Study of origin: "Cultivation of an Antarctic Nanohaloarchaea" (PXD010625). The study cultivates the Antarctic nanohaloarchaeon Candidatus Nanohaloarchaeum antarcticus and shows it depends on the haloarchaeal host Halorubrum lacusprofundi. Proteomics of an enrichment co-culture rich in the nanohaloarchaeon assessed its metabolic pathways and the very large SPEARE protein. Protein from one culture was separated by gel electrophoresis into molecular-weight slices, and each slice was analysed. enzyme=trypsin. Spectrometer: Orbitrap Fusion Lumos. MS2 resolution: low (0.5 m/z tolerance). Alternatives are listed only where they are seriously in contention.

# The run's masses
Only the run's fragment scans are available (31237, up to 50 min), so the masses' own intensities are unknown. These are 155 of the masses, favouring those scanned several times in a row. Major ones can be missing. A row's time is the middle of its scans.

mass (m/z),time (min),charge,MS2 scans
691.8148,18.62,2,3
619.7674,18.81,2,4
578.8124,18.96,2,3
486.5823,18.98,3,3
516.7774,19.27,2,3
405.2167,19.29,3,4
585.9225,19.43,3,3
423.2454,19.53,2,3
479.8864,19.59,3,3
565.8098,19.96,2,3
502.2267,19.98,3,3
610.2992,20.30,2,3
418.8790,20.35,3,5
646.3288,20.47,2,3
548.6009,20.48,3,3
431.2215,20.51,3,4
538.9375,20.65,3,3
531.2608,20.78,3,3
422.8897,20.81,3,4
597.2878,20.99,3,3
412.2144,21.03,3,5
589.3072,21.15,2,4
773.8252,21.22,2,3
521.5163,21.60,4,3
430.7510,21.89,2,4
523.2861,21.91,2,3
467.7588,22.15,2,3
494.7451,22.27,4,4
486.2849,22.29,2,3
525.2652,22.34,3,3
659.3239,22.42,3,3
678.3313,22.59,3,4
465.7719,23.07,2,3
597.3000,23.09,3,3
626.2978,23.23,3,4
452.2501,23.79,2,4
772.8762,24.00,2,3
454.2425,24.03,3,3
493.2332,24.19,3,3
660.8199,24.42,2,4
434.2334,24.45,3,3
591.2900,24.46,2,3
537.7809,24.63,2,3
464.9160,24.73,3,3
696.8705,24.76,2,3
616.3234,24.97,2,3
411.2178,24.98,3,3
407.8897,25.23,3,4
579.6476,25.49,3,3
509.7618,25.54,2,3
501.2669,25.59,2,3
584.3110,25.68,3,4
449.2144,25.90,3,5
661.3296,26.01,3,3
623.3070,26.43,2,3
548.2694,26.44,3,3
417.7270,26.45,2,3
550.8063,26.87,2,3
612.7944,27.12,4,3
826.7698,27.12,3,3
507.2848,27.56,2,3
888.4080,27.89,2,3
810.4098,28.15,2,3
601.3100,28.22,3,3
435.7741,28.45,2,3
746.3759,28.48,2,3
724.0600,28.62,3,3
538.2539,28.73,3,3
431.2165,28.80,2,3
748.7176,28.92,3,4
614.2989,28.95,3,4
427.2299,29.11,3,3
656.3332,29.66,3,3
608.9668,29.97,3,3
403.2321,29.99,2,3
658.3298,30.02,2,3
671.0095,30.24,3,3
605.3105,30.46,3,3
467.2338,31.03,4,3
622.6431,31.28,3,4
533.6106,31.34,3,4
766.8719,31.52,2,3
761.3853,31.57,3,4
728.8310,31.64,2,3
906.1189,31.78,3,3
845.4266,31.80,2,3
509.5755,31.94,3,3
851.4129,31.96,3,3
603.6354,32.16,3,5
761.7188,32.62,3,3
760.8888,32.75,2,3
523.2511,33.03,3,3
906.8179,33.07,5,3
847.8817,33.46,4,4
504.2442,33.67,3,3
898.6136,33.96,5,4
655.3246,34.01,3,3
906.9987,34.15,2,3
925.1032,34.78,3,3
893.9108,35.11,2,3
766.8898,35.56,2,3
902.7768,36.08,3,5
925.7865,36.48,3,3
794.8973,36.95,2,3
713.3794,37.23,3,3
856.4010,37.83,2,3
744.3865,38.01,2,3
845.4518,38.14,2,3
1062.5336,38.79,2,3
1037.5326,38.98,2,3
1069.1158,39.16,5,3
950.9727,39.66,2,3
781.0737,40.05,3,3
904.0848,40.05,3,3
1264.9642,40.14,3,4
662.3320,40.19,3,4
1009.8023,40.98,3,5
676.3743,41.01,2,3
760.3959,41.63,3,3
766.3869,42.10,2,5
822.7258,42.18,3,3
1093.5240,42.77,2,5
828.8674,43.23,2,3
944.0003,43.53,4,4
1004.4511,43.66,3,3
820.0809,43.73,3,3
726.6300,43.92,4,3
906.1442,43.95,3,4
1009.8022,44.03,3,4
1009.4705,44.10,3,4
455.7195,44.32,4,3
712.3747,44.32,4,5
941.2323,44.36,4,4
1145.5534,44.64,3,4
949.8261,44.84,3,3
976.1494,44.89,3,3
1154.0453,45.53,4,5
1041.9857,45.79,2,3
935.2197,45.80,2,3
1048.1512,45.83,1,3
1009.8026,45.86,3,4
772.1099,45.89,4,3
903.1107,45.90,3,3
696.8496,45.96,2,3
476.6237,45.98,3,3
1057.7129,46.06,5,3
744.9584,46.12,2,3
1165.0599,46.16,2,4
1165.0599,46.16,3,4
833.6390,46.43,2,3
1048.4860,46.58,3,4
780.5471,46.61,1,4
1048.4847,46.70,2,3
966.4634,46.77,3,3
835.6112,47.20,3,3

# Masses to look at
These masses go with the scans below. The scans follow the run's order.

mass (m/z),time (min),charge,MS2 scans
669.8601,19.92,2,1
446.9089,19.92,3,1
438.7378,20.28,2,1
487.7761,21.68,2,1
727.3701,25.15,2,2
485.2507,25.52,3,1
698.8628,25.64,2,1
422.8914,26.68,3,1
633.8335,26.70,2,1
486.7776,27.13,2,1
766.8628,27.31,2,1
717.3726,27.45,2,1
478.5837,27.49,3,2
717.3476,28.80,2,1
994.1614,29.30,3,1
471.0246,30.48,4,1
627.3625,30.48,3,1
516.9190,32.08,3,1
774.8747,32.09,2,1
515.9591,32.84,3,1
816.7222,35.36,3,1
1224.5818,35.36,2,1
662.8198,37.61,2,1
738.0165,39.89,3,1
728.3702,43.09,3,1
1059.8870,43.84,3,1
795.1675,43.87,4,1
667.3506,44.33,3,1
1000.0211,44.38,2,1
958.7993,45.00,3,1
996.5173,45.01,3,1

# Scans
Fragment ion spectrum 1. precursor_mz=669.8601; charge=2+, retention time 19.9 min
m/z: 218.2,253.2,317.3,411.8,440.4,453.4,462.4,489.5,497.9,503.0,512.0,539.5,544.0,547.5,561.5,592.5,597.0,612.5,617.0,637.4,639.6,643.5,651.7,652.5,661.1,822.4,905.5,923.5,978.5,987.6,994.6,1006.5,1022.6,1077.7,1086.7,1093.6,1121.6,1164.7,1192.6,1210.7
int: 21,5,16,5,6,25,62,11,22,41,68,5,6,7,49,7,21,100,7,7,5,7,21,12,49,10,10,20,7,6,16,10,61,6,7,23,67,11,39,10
Fragment matches:
y2 +AK 218.2
y3 +V 317.3
y9 987.6
y10 +V 1086.7
y10++ 544.0
y11++ +H 612.5
b2 +DH 253.2
b5 +VRE 637.4
b7 +GQ 822.4
b7++ 411.8
b8 +T 923.5
b8++ 462.4
b9 +V 1022.6
b9++ 512.0
b10 +V 1121.6
b10++ 561.5
b11 +A 1192.6
b11++ 597.0
b8-H2O 905.5
b8-H2O++ 453.4
a9 994.6
a10 1093.6
a11 1164.7
prec-H2O++ 661.1
Putative peptide: DHVREGQTVVAK
Est. probability: 99%

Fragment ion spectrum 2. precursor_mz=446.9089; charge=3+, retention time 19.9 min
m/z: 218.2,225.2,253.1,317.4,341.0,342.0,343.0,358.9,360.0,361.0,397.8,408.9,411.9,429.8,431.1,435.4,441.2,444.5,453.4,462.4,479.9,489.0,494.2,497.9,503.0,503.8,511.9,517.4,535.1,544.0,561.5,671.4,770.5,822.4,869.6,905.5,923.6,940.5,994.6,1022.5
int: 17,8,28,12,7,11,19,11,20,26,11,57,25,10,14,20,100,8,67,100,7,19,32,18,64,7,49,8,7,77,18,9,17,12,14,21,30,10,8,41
The same neutral mass as scan 1, at another charge and at about the same time. Recurring here: scan 1's b8, b8++, b9, b9++, b10++, y2, y3 and y10++.
Fragment matches:
y2 +AK 218.2
y3 +V 317.4
y5 +TV 517.4
y9++ 494.2
y10++ +V 544.0
y11+++ +H 408.9
b2 +DH 253.1
b7 822.4
b7++ 411.9
b8 +T 923.6
b8++ 462.4
b9 +V 1022.5
b9++ 511.9
b10++ +V 561.5
y10-H2O++ 535.1
b8-H2O 905.5
b8-H2O++ 453.4
b9-H2O++ 503.0
a2 225.2
prec-H2O+++ 441.2
Putative peptide: DHVREGQTVVAK
Est. probability: 99%

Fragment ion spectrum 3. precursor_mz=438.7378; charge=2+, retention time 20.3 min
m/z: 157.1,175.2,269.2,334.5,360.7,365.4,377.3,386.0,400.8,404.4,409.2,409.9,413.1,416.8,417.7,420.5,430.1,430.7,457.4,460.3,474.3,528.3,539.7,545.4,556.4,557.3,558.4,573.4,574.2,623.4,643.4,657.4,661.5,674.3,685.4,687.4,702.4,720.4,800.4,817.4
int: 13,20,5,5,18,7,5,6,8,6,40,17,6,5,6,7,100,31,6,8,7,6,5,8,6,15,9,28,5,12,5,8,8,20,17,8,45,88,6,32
Fragment matches:
y1 +R 175.2
y4 +GVE 460.3
y5 +Y 623.4
y6 +P 720.4
y6++ 360.7
b4 474.3
b5 +V 573.4
b6 +E 702.4
y1-H2O 157.1
b4-NH3 457.4
b5-NH3 556.4
b6-NH3 685.4
prec-H2O++ 430.1
b5 M+1 574.2
Putative peptide: RPYGVER
Est. probability: 98%

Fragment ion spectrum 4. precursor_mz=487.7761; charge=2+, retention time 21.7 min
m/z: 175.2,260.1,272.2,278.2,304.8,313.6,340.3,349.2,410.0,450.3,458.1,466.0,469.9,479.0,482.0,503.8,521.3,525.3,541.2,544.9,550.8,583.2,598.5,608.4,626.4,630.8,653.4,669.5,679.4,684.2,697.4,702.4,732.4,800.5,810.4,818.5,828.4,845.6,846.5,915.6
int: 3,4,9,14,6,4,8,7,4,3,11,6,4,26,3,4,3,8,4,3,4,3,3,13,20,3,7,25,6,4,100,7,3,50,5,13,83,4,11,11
Fragment matches:
y2 +MK 278.2
y3 +A 349.2
y4 +T 450.3
y5 +A 521.3
y8 +PTV 818.5
b5 525.3
b6 +T 626.4
b7 +A 697.4
b8 +M 828.4
y2-H2O 260.1
b6-H2O 608.4
b7-H2O 679.4
b7-H2O++ 340.3
b8-H2O 810.4
a6 598.5
a7 669.5
a8 or y8-H2O 800.5
prec-H2O++ 479.0
Putative peptide: RPTVATAMK
Est. probability: 99%

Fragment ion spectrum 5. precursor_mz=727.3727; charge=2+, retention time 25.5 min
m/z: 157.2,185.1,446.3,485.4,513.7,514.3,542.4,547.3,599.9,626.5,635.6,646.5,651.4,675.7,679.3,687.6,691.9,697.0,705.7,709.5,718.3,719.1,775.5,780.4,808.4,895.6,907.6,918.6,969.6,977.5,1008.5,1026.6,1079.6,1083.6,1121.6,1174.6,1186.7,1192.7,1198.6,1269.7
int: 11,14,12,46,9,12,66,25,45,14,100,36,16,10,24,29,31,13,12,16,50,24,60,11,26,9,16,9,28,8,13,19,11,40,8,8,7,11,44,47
Fragment matches:
y4 446.3
y5 +T 547.3
y6 +V 646.5
y7 +E 775.5
y8 +H(cam) 969.6
y8++ 485.4
y9 +G 1026.6
y10 +G 1083.6
y10++ 542.4
y11 +D 1198.6
y11++ 599.9
y12 +A 1269.7
y12++ 635.6
y13++ +L 691.9
b2 +AL 185.1
b7 679.3
b8 +E 808.4
b9 +V 907.6
b10 +T 1008.5
b11 +A 1079.6
b12 +L 1192.7
y12-H2O++ 626.5
b12-H2O 1174.6
a7 651.4
a8 780.4
a2 or y1-H2O 157.2
prec-H2O++ 718.3
Putative peptide: ALADGGH(cam)EVTALSR
Est. probability: 75%
Not ruled out: none of these (prob. 25%)

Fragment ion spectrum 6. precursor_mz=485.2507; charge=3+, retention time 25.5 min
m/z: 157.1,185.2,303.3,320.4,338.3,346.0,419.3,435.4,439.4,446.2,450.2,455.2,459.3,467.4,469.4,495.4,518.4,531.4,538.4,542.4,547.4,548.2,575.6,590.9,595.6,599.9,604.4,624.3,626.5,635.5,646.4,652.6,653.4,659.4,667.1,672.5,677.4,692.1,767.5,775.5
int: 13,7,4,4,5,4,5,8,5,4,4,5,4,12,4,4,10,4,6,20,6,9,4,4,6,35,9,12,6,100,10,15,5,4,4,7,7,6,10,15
Fragment matches:
y4 446.2
y5 +T 547.4
y6 +V 646.4
y7 +E 775.5
y10++ +GGH(cam) 542.4
y11++ +D 599.9
y12++ +A 635.5
y13++ +L 692.1
b2 +AL 185.2
b6-H2O 467.4
a2 or y1-H2O 157.1
Putative peptide: ALADGGH(cam)EVTALSR
Est. probability: 60%
Not ruled out: ALADGGHE(cam)VTALSR (prob. 10%); none of these (prob. 30%)

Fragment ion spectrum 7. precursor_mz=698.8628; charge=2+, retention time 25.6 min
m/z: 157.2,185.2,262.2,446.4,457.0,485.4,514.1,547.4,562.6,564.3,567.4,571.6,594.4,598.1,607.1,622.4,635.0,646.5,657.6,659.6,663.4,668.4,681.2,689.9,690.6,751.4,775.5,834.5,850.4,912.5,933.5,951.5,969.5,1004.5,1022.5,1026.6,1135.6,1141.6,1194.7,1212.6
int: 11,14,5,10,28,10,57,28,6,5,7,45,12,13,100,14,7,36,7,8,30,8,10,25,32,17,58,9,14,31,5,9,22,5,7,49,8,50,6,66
Fragment matches:
y2 +SR 262.2
y4 +AL 446.4
y5 +T 547.4
y6 +V 646.5
y7 +E 775.5
y8 +H 912.5
y8++ 457.0
y9 +G 969.5
y10 +G 1026.6
y10++ 514.1
y11 +D 1141.6
y11++ 571.6
y12 +A 1212.6
y12++ 607.1
y13++ +L 663.4
b2 +AL 185.2
b7 622.4
b8 +E 751.4
b9 +V 850.4
b10 +T 951.5
b11 +A 1022.5
b12 +L 1135.6
y12-H2O++ 598.1
b10-H2O 933.5
b11-H2O 1004.5
a7 594.4
a2 or y1-H2O 157.2
b6 or y9++ 485.4
prec-H2O++ 689.9
Putative peptide: ALADGGHEVTALSR
Est. probability: 99%

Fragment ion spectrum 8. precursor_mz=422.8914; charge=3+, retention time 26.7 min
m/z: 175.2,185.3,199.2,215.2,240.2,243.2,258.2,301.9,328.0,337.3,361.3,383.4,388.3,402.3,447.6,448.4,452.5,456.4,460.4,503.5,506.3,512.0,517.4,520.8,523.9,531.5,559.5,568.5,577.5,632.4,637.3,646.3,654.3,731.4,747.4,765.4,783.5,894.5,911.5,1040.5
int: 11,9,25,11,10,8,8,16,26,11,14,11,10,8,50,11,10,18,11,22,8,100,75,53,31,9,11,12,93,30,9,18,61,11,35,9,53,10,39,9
Fragment matches:
y1 +R 175.2
y2 +W 361.3
y3 +V 460.4
y4 +G 517.4
y5 +H 654.3
y5++ 328.0
y6 +E 783.5
y7 +Q 911.5
y7++ 456.4
y8 +E 1040.5
y8++ 520.8
y9++ +L 577.5
y5-NH3 637.3
y6-H2O 765.4
y6-H2O++ 383.4
y7-NH3 894.5
y8-H2O++ 512.0
y9-H2O++ 568.5
a2 199.2
Putative peptide: ILEQEHGVWR
Est. probability: 50%
Not ruled out: IIEQEHGVWR (prob. 50%)

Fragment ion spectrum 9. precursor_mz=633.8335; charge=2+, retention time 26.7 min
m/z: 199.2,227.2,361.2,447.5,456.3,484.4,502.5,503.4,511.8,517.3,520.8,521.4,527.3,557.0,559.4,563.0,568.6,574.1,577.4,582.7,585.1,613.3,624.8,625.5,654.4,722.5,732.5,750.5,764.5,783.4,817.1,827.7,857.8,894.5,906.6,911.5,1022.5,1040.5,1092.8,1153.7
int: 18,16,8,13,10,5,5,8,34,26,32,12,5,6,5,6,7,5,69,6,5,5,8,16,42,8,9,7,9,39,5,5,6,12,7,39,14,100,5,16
Fragment matches:
y2 +WR 361.2
y4 +GV 517.3
y5 +H 654.4
y6 +E 783.4
y7 +Q 911.5
y8 +E 1040.5
y8++ 520.8
y9 +L 1153.7
y9++ 577.4
b2 +IL 227.2
b4 +EQ 484.4
b5 +E 613.3
b6 +H 750.5
b8 +GV 906.6
y7-NH3 894.5
y7-H2O++ 447.5
y8-H2O 1022.5
y8-H2O++ 511.8
b6-H2O 732.5
a2 199.2
a6 722.5
a4 or y7++ 456.3
prec-H2O++ 624.8
Putative peptide: ILEQEHGVWR
Est. probability: 50%
Not ruled out: IIEQEHGVWR (prob. 50%)

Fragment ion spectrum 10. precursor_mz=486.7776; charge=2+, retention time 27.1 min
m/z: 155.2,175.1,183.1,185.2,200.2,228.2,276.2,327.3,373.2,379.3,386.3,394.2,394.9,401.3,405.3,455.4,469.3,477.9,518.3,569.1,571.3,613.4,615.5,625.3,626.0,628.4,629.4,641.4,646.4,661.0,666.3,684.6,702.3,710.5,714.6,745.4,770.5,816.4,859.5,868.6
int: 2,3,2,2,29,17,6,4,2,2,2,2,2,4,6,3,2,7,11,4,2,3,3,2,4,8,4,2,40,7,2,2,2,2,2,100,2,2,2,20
Fragment matches:
y1 +R 175.1
y2 +T 276.2
y3 +E 405.3
y4 +I 518.3
y5 +Q 646.4
y6 +V 745.4
b2 +NI 228.2
b3 +V 327.3
b4 +Q 455.4
y5-H2O 628.4
a2 200.2
prec-H2O++ 477.9
Putative peptide: NIVQIETR
Est. probability: 98%

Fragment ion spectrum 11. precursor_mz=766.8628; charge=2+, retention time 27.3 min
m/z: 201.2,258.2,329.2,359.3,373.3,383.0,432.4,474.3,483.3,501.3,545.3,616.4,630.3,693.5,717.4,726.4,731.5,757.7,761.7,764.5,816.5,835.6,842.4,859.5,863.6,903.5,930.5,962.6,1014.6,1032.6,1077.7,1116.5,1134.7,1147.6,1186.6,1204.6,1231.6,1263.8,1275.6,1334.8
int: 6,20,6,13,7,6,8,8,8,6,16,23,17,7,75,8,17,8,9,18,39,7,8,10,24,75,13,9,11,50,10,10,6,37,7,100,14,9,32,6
Fragment matches:
y3 +LAR 359.3
y4 +D 474.3
y5 +A 545.3
y6 +A 616.4
y7 +T 717.4
y8 +V 816.5
y9 +S 903.5
y10 +E 1032.6
y11 +D 1147.6
y12 +G 1204.6
y13 +A 1275.6
y15++ +GE 731.5
b3 +AGE 258.2
b4 +A 329.2
b6 +GD 501.3
b7 +E 630.3
y10-H2O 1014.6
y12-H2O 1186.6
b6-H2O 483.3
prec-H2O++ 757.7
Putative peptide: AGEAGDESVTAADLAR
Est. probability: 99%

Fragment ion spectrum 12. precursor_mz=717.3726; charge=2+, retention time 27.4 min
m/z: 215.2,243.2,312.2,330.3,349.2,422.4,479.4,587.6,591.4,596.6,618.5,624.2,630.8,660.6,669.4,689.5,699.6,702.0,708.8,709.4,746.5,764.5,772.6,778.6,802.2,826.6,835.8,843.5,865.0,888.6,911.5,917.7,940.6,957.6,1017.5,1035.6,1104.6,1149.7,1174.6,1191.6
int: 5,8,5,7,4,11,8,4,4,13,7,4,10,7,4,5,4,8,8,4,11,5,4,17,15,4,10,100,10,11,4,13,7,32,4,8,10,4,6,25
Fragment matches:
y5 618.5
y6 +A 689.5
y7 +G 746.5
y8 +P 843.5
y8++ 422.4
y9 +N 957.6
y9++ 479.4
y10 +F 1104.6
y11 +S 1191.6
y11++ 596.6
b2 +LE 243.2
b3 +S 330.3
b5 +FN 591.4
y8-NH3 826.6
y9-NH3 940.6
y11-NH3 1174.6
b3-H2O 312.2
a2 215.2
Putative peptide: LESFNPGASIKDR
Est. probability: 99%

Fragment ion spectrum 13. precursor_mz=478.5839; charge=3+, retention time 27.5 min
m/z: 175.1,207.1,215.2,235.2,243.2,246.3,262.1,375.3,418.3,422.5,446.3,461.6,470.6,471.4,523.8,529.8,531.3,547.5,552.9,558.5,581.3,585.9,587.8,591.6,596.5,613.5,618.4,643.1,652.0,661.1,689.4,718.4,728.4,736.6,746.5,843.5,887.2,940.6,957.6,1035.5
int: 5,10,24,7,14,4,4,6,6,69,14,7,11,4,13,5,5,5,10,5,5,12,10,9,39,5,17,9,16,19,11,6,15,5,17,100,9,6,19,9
The same neutral mass as scan 12, in a different charge state and at about the same time. Recurring here: scan 12's b2, y5, y6, y7, y8, y8++, y9 and y11++.
Fragment matches:
y1 +R 175.1
y3 +KD 418.3
y4 +I 531.3
y5 +S 618.4
y6 +A 689.4
y7 +G 746.5
y8 +P 843.5
y8++ 422.5
y9 +N 957.6
y10++ +F 552.9
y11++ +S 596.5
y12++ +E 661.1
b2 +LE 243.2
y9-NH3 940.6
y12-H2O++ 652.0
a2 215.2
b7-NH3 or y7-H2O 728.4
Putative peptide: LESFNPGASIKDR
Est. probability: 99%

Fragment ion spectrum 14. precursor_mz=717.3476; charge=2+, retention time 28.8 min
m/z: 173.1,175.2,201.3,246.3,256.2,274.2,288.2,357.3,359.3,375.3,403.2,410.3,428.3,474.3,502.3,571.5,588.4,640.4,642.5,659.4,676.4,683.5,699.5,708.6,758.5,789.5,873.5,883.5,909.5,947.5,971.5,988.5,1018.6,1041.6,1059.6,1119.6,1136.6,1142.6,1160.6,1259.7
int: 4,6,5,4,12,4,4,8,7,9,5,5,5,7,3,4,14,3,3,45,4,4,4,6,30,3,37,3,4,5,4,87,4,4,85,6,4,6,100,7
Fragment matches:
y3 +IAR 359.3
y4 +D 474.3
y5 +N 588.4
y6 +A 659.4
y7 +V 758.5
y8 +D 873.5
y9 +D 988.5
y10 +A 1059.6
y11 +T 1160.6
b3 +SSV 274.2
b4 +T 375.3
b7 +ADD 676.4
y6-NH3 642.5
y9-NH3 971.5
y10-H2O 1041.6
y11-H2O 1142.6
b3-H2O 256.2
b4-H2O 357.3
b5-H2O 428.3
prec-H2O++ 708.6
Putative peptide: SSVTADDVANDIAR
Est. probability: 99%

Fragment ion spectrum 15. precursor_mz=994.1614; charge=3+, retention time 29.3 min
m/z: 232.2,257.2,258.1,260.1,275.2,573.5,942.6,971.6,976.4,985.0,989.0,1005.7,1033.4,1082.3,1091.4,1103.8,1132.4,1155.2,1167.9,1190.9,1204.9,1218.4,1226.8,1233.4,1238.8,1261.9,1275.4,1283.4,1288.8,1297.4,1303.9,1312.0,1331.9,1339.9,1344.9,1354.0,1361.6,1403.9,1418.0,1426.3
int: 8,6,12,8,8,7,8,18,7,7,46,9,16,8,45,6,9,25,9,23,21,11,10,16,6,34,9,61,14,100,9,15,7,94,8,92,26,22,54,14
Fragment matches:
y2 +QK 275.2
y6 573.5
y19++ 1005.7
y23++ 1226.8
y25++ +AV 1312.0
b2 +C(cam)V 260.1
b9 971.6
b18++ 976.4
b19++ +D 1033.4
b20++ +D 1091.4
b21++ +Q 1155.2
b22++ +V 1204.9
b23++ +G 1233.4
b24++ +G 1261.9
b25++ +A 1297.4
b26++ +I 1354.0
b27++ +Q 1418.0
y2-H2O 257.2
y2-NH3 258.1
a2 232.2
y21-H2O++ or y21-NH3++ 1132.4
b13 or y26++ 1361.6
Putative peptide: C(cam)VVAVGNRDGYLGYAQARDDQVGGAIQK
Est. probability: 99%

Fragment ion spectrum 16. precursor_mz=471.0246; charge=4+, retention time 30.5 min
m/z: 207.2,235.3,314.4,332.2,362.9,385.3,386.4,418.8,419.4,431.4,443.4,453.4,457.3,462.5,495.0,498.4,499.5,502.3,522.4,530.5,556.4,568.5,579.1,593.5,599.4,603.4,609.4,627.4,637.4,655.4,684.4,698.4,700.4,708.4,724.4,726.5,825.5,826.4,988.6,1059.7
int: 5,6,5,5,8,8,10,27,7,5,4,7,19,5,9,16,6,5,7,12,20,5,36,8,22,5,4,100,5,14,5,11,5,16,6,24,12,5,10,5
Fragment matches:
y4 457.3
y5 +V 556.4
y6 +V 655.4
y7 +A 726.5
y8 +V 825.5
y9 +Y 988.6
y9++ 495.0
y10 +A 1059.7
y10++ 530.5
y11++ +P 579.1
y11+++ 386.4
y12+++ +P 418.8
b3 +LRD 385.3
b4 +L 498.4
b5++ +E 314.4
b6 +P 724.4
b6++ 362.9
y6-H2O 637.4
b5-H2O 609.4
a5 599.4
y12++ or b5 627.4
b4 M+1 499.5
y8 M+1 826.4
Putative peptide: LRDLEPPAYVAVVGKPR picked at isotope +1
Est. probability: 99%

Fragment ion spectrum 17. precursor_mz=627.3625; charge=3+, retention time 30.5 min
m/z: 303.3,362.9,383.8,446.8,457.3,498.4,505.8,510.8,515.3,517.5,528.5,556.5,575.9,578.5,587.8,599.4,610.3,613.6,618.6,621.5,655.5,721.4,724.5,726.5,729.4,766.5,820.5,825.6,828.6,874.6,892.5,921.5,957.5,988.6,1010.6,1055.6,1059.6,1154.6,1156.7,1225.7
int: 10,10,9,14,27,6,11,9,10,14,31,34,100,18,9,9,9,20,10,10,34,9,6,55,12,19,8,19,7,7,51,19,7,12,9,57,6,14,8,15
Fragment matches:
y4 457.3
y5 +V 556.5
y6 +V 655.5
y7 +A 726.5
y8 +V 825.6
y9 +Y 988.6
y10 +A 1059.6
y11 +P 1156.7
b4 498.4
b6 +EP 724.5
b6++ 362.9
b8 +PA 892.5
b8++ 446.8
b9 +Y 1055.6
b9++ 528.5
b10 +V 1154.6
b11 +A 1225.7
b11++ 613.6
b5-NH3 610.3
b8-H2O 874.6
a5 599.4
prec-H2O+++ 621.5
Putative peptide: LRDLEPPAYVAVVGKPR
Est. probability: 99%

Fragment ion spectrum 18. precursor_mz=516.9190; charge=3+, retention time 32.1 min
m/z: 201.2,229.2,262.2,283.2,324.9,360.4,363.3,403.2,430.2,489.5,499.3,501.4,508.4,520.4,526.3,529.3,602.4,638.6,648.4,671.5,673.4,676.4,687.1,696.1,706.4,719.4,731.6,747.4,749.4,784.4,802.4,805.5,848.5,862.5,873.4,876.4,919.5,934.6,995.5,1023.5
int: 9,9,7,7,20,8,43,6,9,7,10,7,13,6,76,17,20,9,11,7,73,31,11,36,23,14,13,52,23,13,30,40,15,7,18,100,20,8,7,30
Fragment matches:
y2 +SR 262.2
y3 +T 363.3
y4 +Y 526.3
y5 +F 673.4
y6 +E 802.4
y7 +A 873.4
y10++ +RVF 638.6
y11++ +D 696.1
y12++ +A 731.6
b4 430.2
b5 +V 529.3
b6 +F 676.4
b7 +A 747.4
b8 +E 876.4
b9 +F 1023.5
y4-H2O 508.4
y6-H2O 784.4
a5 501.4
a9 995.5
Putative peptide: SADRVFAEFYTSR
Est. probability: 99%

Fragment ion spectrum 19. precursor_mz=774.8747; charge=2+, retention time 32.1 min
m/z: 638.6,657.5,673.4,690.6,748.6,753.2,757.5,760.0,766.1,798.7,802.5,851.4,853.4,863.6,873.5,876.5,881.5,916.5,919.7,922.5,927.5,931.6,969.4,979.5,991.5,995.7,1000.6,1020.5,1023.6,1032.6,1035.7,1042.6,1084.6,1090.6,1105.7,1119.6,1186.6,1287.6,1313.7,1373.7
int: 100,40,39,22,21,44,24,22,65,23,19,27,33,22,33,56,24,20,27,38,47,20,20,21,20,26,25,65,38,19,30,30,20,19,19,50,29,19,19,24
Same neutral mass as scan 18, in a different charge state and at about the same time. Shared peaks include that scan's b8, b9, y5, y6, y7 and y10++.
Fragment matches:
y5 673.4
y6 +E 802.5
y7 +A 873.5
y8 +F 1020.5
y9 +V 1119.6
y10++ +R 638.6
b8 876.5
b9 +F 1023.6
b10 +Y 1186.6
b11 +T 1287.6
y11-NH3 1373.7
prec-H2O++ 766.1
Putative peptide: SADRVFAEFYTSR
Est. probability: 99%

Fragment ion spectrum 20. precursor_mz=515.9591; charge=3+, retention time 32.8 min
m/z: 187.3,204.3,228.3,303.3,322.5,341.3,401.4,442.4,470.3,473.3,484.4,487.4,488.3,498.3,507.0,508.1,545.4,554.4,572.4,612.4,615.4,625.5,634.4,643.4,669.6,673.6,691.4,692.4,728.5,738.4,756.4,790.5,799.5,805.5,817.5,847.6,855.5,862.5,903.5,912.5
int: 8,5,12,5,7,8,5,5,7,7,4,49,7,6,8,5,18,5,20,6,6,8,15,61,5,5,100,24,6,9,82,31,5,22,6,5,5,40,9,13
Fragment matches:
y2 +GK 204.3
y3 +V 303.3
y5 +PS 487.4
y6 +F 634.4
y7 +G 691.4
y8 +V 790.5
y9 +L 903.5
b5 473.3
b6 +V 572.4
b7 +A 643.4
b8 +L 756.4
b9 +V 855.5
b10 +G 912.5
y5-NH3 470.3
b5-H2O++ 228.3
b6-H2O 554.4
b7-H2O 625.5
b8-H2O 738.4
y5 M+1 488.3
y7 M+1 692.4
Putative peptide: KGDATVALVGFPSVGK
Est. probability: 99%

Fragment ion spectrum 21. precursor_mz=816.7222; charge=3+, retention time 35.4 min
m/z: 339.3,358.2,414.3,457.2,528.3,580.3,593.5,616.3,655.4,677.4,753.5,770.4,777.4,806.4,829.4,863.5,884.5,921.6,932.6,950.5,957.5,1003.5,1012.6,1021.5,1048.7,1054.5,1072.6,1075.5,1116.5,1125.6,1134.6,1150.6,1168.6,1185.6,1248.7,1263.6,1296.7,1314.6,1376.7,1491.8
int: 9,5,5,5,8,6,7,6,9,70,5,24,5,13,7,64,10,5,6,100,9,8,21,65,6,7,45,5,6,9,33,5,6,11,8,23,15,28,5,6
Fragment matches:
y4 580.3
y5 +P 677.4
y5++ 339.3
y6 +E 806.4
y7 +G 863.5
y8 +S 950.5
y9 +A 1021.5
y10 +L 1134.6
y11 +E 1263.6
y12 +L 1376.7
y13 +D 1491.8
b5 457.2
b9 829.4
b10 +Q 957.5
b11 +D 1072.6
b12 +L 1185.6
b12++ 593.5
b13 +E 1314.6
y8-H2O 932.6
y9-H2O 1003.5
y10-H2O 1116.5
b11-H2O 1054.5
b12-NH3 1168.6
Putative peptide: TSNPGGSDLQDLELASGEPLYER
Est. probability: 99%

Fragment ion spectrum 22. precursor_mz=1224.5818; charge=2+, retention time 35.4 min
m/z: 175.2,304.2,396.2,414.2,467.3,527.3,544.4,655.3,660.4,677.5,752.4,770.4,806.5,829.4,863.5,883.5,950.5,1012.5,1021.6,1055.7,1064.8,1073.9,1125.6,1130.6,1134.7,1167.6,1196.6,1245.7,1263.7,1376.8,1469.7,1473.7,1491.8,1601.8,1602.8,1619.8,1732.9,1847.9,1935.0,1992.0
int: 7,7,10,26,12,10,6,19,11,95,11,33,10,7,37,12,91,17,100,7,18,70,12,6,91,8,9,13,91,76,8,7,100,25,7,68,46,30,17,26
Same neutral mass as scan 21, at another charge and at about the same time. Recurring here: that scan's y6, y7, y8, y9, y10, y11, y12 and y13.
Fragment matches:
y1 +R 175.2
y2 +E 304.2
y3 +Y 467.3
y5 +PL 677.5
y6 +E 806.5
y7 +G 863.5
y8 +S 950.5
y9 +A 1021.6
y10 +L 1134.7
y11 +E 1263.7
y12 +L 1376.8
y13 +D 1491.8
y14 +Q 1619.8
y15 +L 1732.9
y16 +D 1847.9
y17 +S 1935.0
y18 +G 1992.0
y20++ +PG 1073.9
y21++ +N 1130.6
b9 829.4
y5-NH3 660.4
y11-H2O 1245.7
y13-H2O 1473.7
y14-H2O 1601.8
y20-H2O++ 1064.8
b12-H2O 1167.6
Putative peptide: TSNPGGSDLQDLELASGEPLYER
Est. probability: 99%

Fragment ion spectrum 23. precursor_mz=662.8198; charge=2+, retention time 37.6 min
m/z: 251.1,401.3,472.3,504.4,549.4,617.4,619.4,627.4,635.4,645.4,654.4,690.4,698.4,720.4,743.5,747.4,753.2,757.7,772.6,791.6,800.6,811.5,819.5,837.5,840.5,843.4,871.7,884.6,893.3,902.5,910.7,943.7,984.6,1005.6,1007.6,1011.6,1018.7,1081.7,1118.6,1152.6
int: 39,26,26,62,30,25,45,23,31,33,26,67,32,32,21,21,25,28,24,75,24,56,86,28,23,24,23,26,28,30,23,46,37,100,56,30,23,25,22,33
Fragment matches:
y3 +PER 401.3
y4 +A 472.3
y5 +F 619.4
y6 +A 690.4
y7 +E 819.5
y8 +W 1005.6
y9 +F 1152.6
b5 635.4
Putative peptide: TAFWEAFAPER
Est. probability: 99%

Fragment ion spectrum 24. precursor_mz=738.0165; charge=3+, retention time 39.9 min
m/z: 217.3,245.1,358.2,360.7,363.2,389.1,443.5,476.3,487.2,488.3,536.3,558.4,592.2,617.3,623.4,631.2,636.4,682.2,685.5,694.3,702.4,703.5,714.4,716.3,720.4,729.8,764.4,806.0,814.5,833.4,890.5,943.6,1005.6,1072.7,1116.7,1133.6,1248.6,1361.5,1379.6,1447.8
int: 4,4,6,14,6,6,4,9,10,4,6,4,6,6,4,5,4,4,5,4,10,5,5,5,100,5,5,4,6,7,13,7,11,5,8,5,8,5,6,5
Fragment matches:
y3 +ESK 363.2
y4 +L 476.3
y5 +F 623.4
y6 +P 720.4
y6++ 360.7
y8 +GI 890.5
y9 +D 1005.6
y10 +Q 1133.6
y11 +D 1248.6
b7 764.4
b13 1379.6
y6-H2O 702.4
y10-NH3 1116.7
y10-H2O++ 558.4
b6-H2O 617.3
b13-H2O 1361.5
y6-H2O M+1 703.5
Putative peptide: VSDDAFESLDQDGIPFLESK
Est. probability: 99%

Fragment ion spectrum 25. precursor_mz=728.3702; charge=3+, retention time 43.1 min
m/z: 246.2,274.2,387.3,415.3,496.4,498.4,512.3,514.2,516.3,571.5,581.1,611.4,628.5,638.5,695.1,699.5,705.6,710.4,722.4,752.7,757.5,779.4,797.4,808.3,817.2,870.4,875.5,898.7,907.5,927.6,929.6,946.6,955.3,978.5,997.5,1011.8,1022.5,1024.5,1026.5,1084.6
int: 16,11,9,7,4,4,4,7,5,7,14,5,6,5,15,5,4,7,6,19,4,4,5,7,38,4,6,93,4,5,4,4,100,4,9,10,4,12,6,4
Fragment matches:
y7 705.6
y10++ +AVR 516.3
y11++ +E 581.1
y12++ +D 638.5
y13++ +L 695.1
y14++ +D 752.7
y15++ +E 817.2
y16++ +Y 898.7
y18++ +LL 1011.8
b3 +C(cam)LL 387.3
b7 907.5
b8 +D 1022.5
a2 246.2
y2 or b2 274.2
y17++ or b17++ 955.3
Putative peptide: C(cam)LLYEDLDEAVRGVFGAVR picked at isotope +1
Est. probability: 99%

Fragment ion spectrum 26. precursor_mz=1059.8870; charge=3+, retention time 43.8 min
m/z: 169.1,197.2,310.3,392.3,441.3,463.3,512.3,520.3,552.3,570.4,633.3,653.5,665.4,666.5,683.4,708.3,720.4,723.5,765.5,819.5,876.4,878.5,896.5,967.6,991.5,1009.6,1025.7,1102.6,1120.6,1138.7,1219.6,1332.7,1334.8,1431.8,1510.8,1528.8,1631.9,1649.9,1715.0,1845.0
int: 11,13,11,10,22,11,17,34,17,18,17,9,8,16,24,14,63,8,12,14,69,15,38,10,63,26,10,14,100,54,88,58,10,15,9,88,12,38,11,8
Fragment matches:
y3 +GC(cam)R 392.3
y4 +A 463.3
y5 +G 520.3
y6 +L 633.3
y7 +S 720.4
y8 +V 819.5
y9 +G 876.4
y10 +D 991.5
y11 +E 1120.6
y12 +V 1219.6
y13 +I 1332.7
y14 +V 1431.8
y15 +P 1528.8
y17 +DA 1715.0
b6 570.4
b7 +I 683.4
b10 +GGV 896.5
b11 +L 1009.6
b12 +E 1138.7
b14 +PV 1334.8
b17 +EDA 1649.9
y11-H2O 1102.6
y15-H2O 1510.8
b6-H2O 552.3
b7-H2O 665.4
b7-NH3 666.5
b8-NH3 723.5
b10-H2O 878.5
b17-H2O 1631.9
Putative peptide: LGANTLIGGVLEPVEDAPVIVEDGVSLGAGC(cam)R
Est. probability: 99%

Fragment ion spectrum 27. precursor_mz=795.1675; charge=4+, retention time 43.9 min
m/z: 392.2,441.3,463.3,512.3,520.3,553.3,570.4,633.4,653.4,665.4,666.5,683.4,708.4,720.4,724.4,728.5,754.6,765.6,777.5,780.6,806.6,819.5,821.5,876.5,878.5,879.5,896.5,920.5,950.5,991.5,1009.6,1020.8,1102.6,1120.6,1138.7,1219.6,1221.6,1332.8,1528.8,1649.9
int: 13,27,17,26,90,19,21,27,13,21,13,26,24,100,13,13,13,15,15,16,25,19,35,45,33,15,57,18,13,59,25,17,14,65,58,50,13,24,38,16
Same neutral mass as scan 26, at another charge and at about the same time. Recurring here: that scan's y7, y8, y9, y10, y11, y12, y13 and y15.
Fragment matches:
y3 +GC(cam)R 392.2
y4 +A 463.3
y5 +G 520.3
y6 +L 633.4
y7 +S 720.4
y8 +V 819.5
y9 +G 876.5
y10 +D 991.5
y11 +E 1120.6
y12 +V 1219.6
y13 +I 1332.8
y15 +PV 1528.8
b6 570.4
b7 +I 683.4
b10 +GGV 896.5
b11 +L 1009.6
b12 +E 1138.7
b17 1649.9
y11-H2O 1102.6
b6-NH3 553.3
b7-H2O 665.4
b9-NH3 780.6
b10-H2O 878.5
y20++ or b21-H2O++ 1020.8
Putative peptide: LGANTLIGGVLEPVEDAPVIVEDGVSLGAGC(cam)R
Est. probability: 99%

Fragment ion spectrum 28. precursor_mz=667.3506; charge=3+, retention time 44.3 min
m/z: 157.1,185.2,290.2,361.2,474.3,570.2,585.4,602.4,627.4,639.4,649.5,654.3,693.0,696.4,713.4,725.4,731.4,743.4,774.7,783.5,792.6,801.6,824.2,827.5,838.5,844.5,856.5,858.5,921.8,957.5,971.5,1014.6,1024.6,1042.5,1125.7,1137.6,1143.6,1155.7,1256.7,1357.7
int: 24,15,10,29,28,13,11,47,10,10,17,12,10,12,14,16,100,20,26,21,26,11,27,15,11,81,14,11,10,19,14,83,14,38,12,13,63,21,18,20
Fragment matches:
y2 +DR 290.2
y3 +A 361.2
y4 +L 474.3
y5 +Q 602.4
y6 +E 731.4
y7 +L 844.5
y8 +L 957.5
y9 +G 1014.6
y10 +E 1143.6
y11 +I 1256.7
y12 +T 1357.7
y14++ +PE 792.6
b2 +AI 185.2
b8 743.4
b9 +I 856.5
b11 +EG 1042.5
b12 +L 1155.7
y5-NH3 585.4
y6-H2O 713.4
y14-H2O++ 783.5
b8-H2O 725.4
b9-H2O 838.5
b12-H2O 1137.6
y1-H2O or a2 157.1
Putative peptide: AISGSPETIEGLLEQLADR picked at isotope +1
Est. probability: 99%

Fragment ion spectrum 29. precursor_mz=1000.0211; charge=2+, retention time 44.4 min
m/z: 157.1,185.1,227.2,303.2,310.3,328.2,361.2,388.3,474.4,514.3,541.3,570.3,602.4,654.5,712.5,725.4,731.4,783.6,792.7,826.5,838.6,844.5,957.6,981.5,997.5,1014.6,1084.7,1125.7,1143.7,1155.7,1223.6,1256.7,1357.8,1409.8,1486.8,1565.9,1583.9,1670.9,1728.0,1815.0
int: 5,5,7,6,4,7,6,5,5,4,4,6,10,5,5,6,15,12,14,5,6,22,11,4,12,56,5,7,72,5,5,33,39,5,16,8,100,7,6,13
Fragment matches:
y3 +ADR 361.2
y4 +L 474.4
y5 +Q 602.4
y6 +E 731.4
y7 +L 844.5
y8 +L 957.6
y9 +G 1014.6
y10 +E 1143.7
y11 +I 1256.7
y12 +T 1357.8
y13 +E 1486.8
y14 +P 1583.9
y14++ 792.7
y15 +S 1670.9
y16 +G 1728.0
y17 +S 1815.0
b2 +AI 185.1
b12 1155.7
y7-H2O 826.5
y9-NH3 997.5
y10-H2O 1125.7
y14-H2O 1565.9
y14-H2O++ 783.6
b8-H2O 725.4
b9-H2O 838.6
a5 388.3
Putative peptide: AISGSPETIEGLLEQLADR
Est. probability: 99%

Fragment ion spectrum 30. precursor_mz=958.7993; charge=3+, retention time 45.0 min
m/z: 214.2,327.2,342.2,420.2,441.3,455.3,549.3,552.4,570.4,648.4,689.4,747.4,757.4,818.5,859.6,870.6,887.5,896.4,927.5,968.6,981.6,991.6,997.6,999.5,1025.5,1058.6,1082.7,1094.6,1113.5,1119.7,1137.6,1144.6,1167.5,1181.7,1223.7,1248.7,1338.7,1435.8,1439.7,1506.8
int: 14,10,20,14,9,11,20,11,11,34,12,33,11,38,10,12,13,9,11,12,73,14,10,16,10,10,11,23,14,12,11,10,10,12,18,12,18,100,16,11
Fragment matches:
y3 +C(cam)LK 420.2
y4 +E 549.3
y5 +V 648.4
y6 +V 747.4
y7 +A 818.5
y8 +Y 981.6
y9 +I 1094.6
y10 +E 1223.7
y11 +D 1338.7
y12 +P 1435.8
y13 +A 1506.8
y15++ +PN 859.6
y21++ 1181.7
b2 +VN 214.2
b3 +L 327.2
b6 +WED 757.4
b7 +L 870.6
b8 +E 999.5
b13 1439.7
Putative peptide: VNLWEDLETGPNAPDEIYAVVEC(cam)LK
Est. probability: 99%

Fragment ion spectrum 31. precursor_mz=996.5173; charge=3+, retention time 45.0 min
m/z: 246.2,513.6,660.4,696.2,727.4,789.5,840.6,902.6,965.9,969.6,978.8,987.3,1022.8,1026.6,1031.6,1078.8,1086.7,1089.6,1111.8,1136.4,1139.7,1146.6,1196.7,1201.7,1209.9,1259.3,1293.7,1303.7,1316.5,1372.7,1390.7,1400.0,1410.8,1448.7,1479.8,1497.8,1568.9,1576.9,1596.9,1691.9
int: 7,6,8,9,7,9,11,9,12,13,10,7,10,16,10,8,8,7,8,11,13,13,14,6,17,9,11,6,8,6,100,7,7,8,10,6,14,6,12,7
Fragment matches:
y2 +AR 246.2
y6 660.4
y7 +E 789.5
y8 +I 902.6
y9 +E 1031.6
y10 +D 1146.6
y11 +F 1293.7
y12 +P 1390.7
y12++ 696.2
y14 +SV 1576.9
y15 +D 1691.9
b6 727.4
b7 +I 840.6
b8 +E 969.6
b9 +G 1026.6
b10 +L 1139.7
b11 +G 1196.7
b13 +VD 1410.8
b14 +S 1497.8
b15 +V 1596.9
b18++ +PFD 978.8
y12-H2O 1372.7
b14-H2O 1479.8
a10 1111.8
a15 1568.9
Putative peptide: QRLESLIEGLGVDSVPFDEIESLVDAR picked at isotope +1
Est. probability: 98%

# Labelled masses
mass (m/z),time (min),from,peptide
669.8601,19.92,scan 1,DHVREGQTVVAK
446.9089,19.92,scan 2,DHVREGQTVVAK
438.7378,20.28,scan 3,RPYGVER
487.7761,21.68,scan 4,RPTVATAMK
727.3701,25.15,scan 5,ALADGGH(cam)EVTALSR (uncertain)
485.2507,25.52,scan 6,ALADGGH(cam)EVTALSR (uncertain)
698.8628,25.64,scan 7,ALADGGHEVTALSR
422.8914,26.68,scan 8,ILEQEHGVWR (I or L uncertain)
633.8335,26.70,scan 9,ILEQEHGVWR (I or L uncertain)
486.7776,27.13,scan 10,NIVQIETR
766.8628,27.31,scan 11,AGEAGDESVTAADLAR
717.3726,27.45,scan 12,LESFNPGASIKDR
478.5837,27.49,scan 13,LESFNPGASIKDR
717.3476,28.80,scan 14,SSVTADDVANDIAR
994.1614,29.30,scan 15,C(cam)VVAVGNRDGYLGYAQARDDQVGGAIQK
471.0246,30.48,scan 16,LRDLEPPAYVAVVGKPR picked at isotope +1
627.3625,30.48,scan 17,LRDLEPPAYVAVVGKPR
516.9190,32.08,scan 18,SADRVFAEFYTSR
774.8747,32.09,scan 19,SADRVFAEFYTSR
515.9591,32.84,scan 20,KGDATVALVGFPSVGK
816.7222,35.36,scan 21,TSNPGGSDLQDLELASGEPLYER
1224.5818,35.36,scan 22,TSNPGGSDLQDLELASGEPLYER
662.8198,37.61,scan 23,TAFWEAFAPER
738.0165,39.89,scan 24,VSDDAFESLDQDGIPFLESK
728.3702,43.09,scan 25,C(cam)LLYEDLDEAVRGVFGAVR picked at isotope +1
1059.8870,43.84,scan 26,LGANTLIGGVLEPVEDAPVIVEDGVSLGAGC(cam)R
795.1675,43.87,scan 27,LGANTLIGGVLEPVEDAPVIVEDGVSLGAGC(cam)R
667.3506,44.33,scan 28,AISGSPETIEGLLEQLADR picked at isotope +1
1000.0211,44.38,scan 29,AISGSPETIEGLLEQLADR
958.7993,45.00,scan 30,VNLWEDLETGPNAPDEIYAVVEC(cam)LK
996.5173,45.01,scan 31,QRLESLIEGLGVDSVPFDEIESLVDAR picked at isotope +1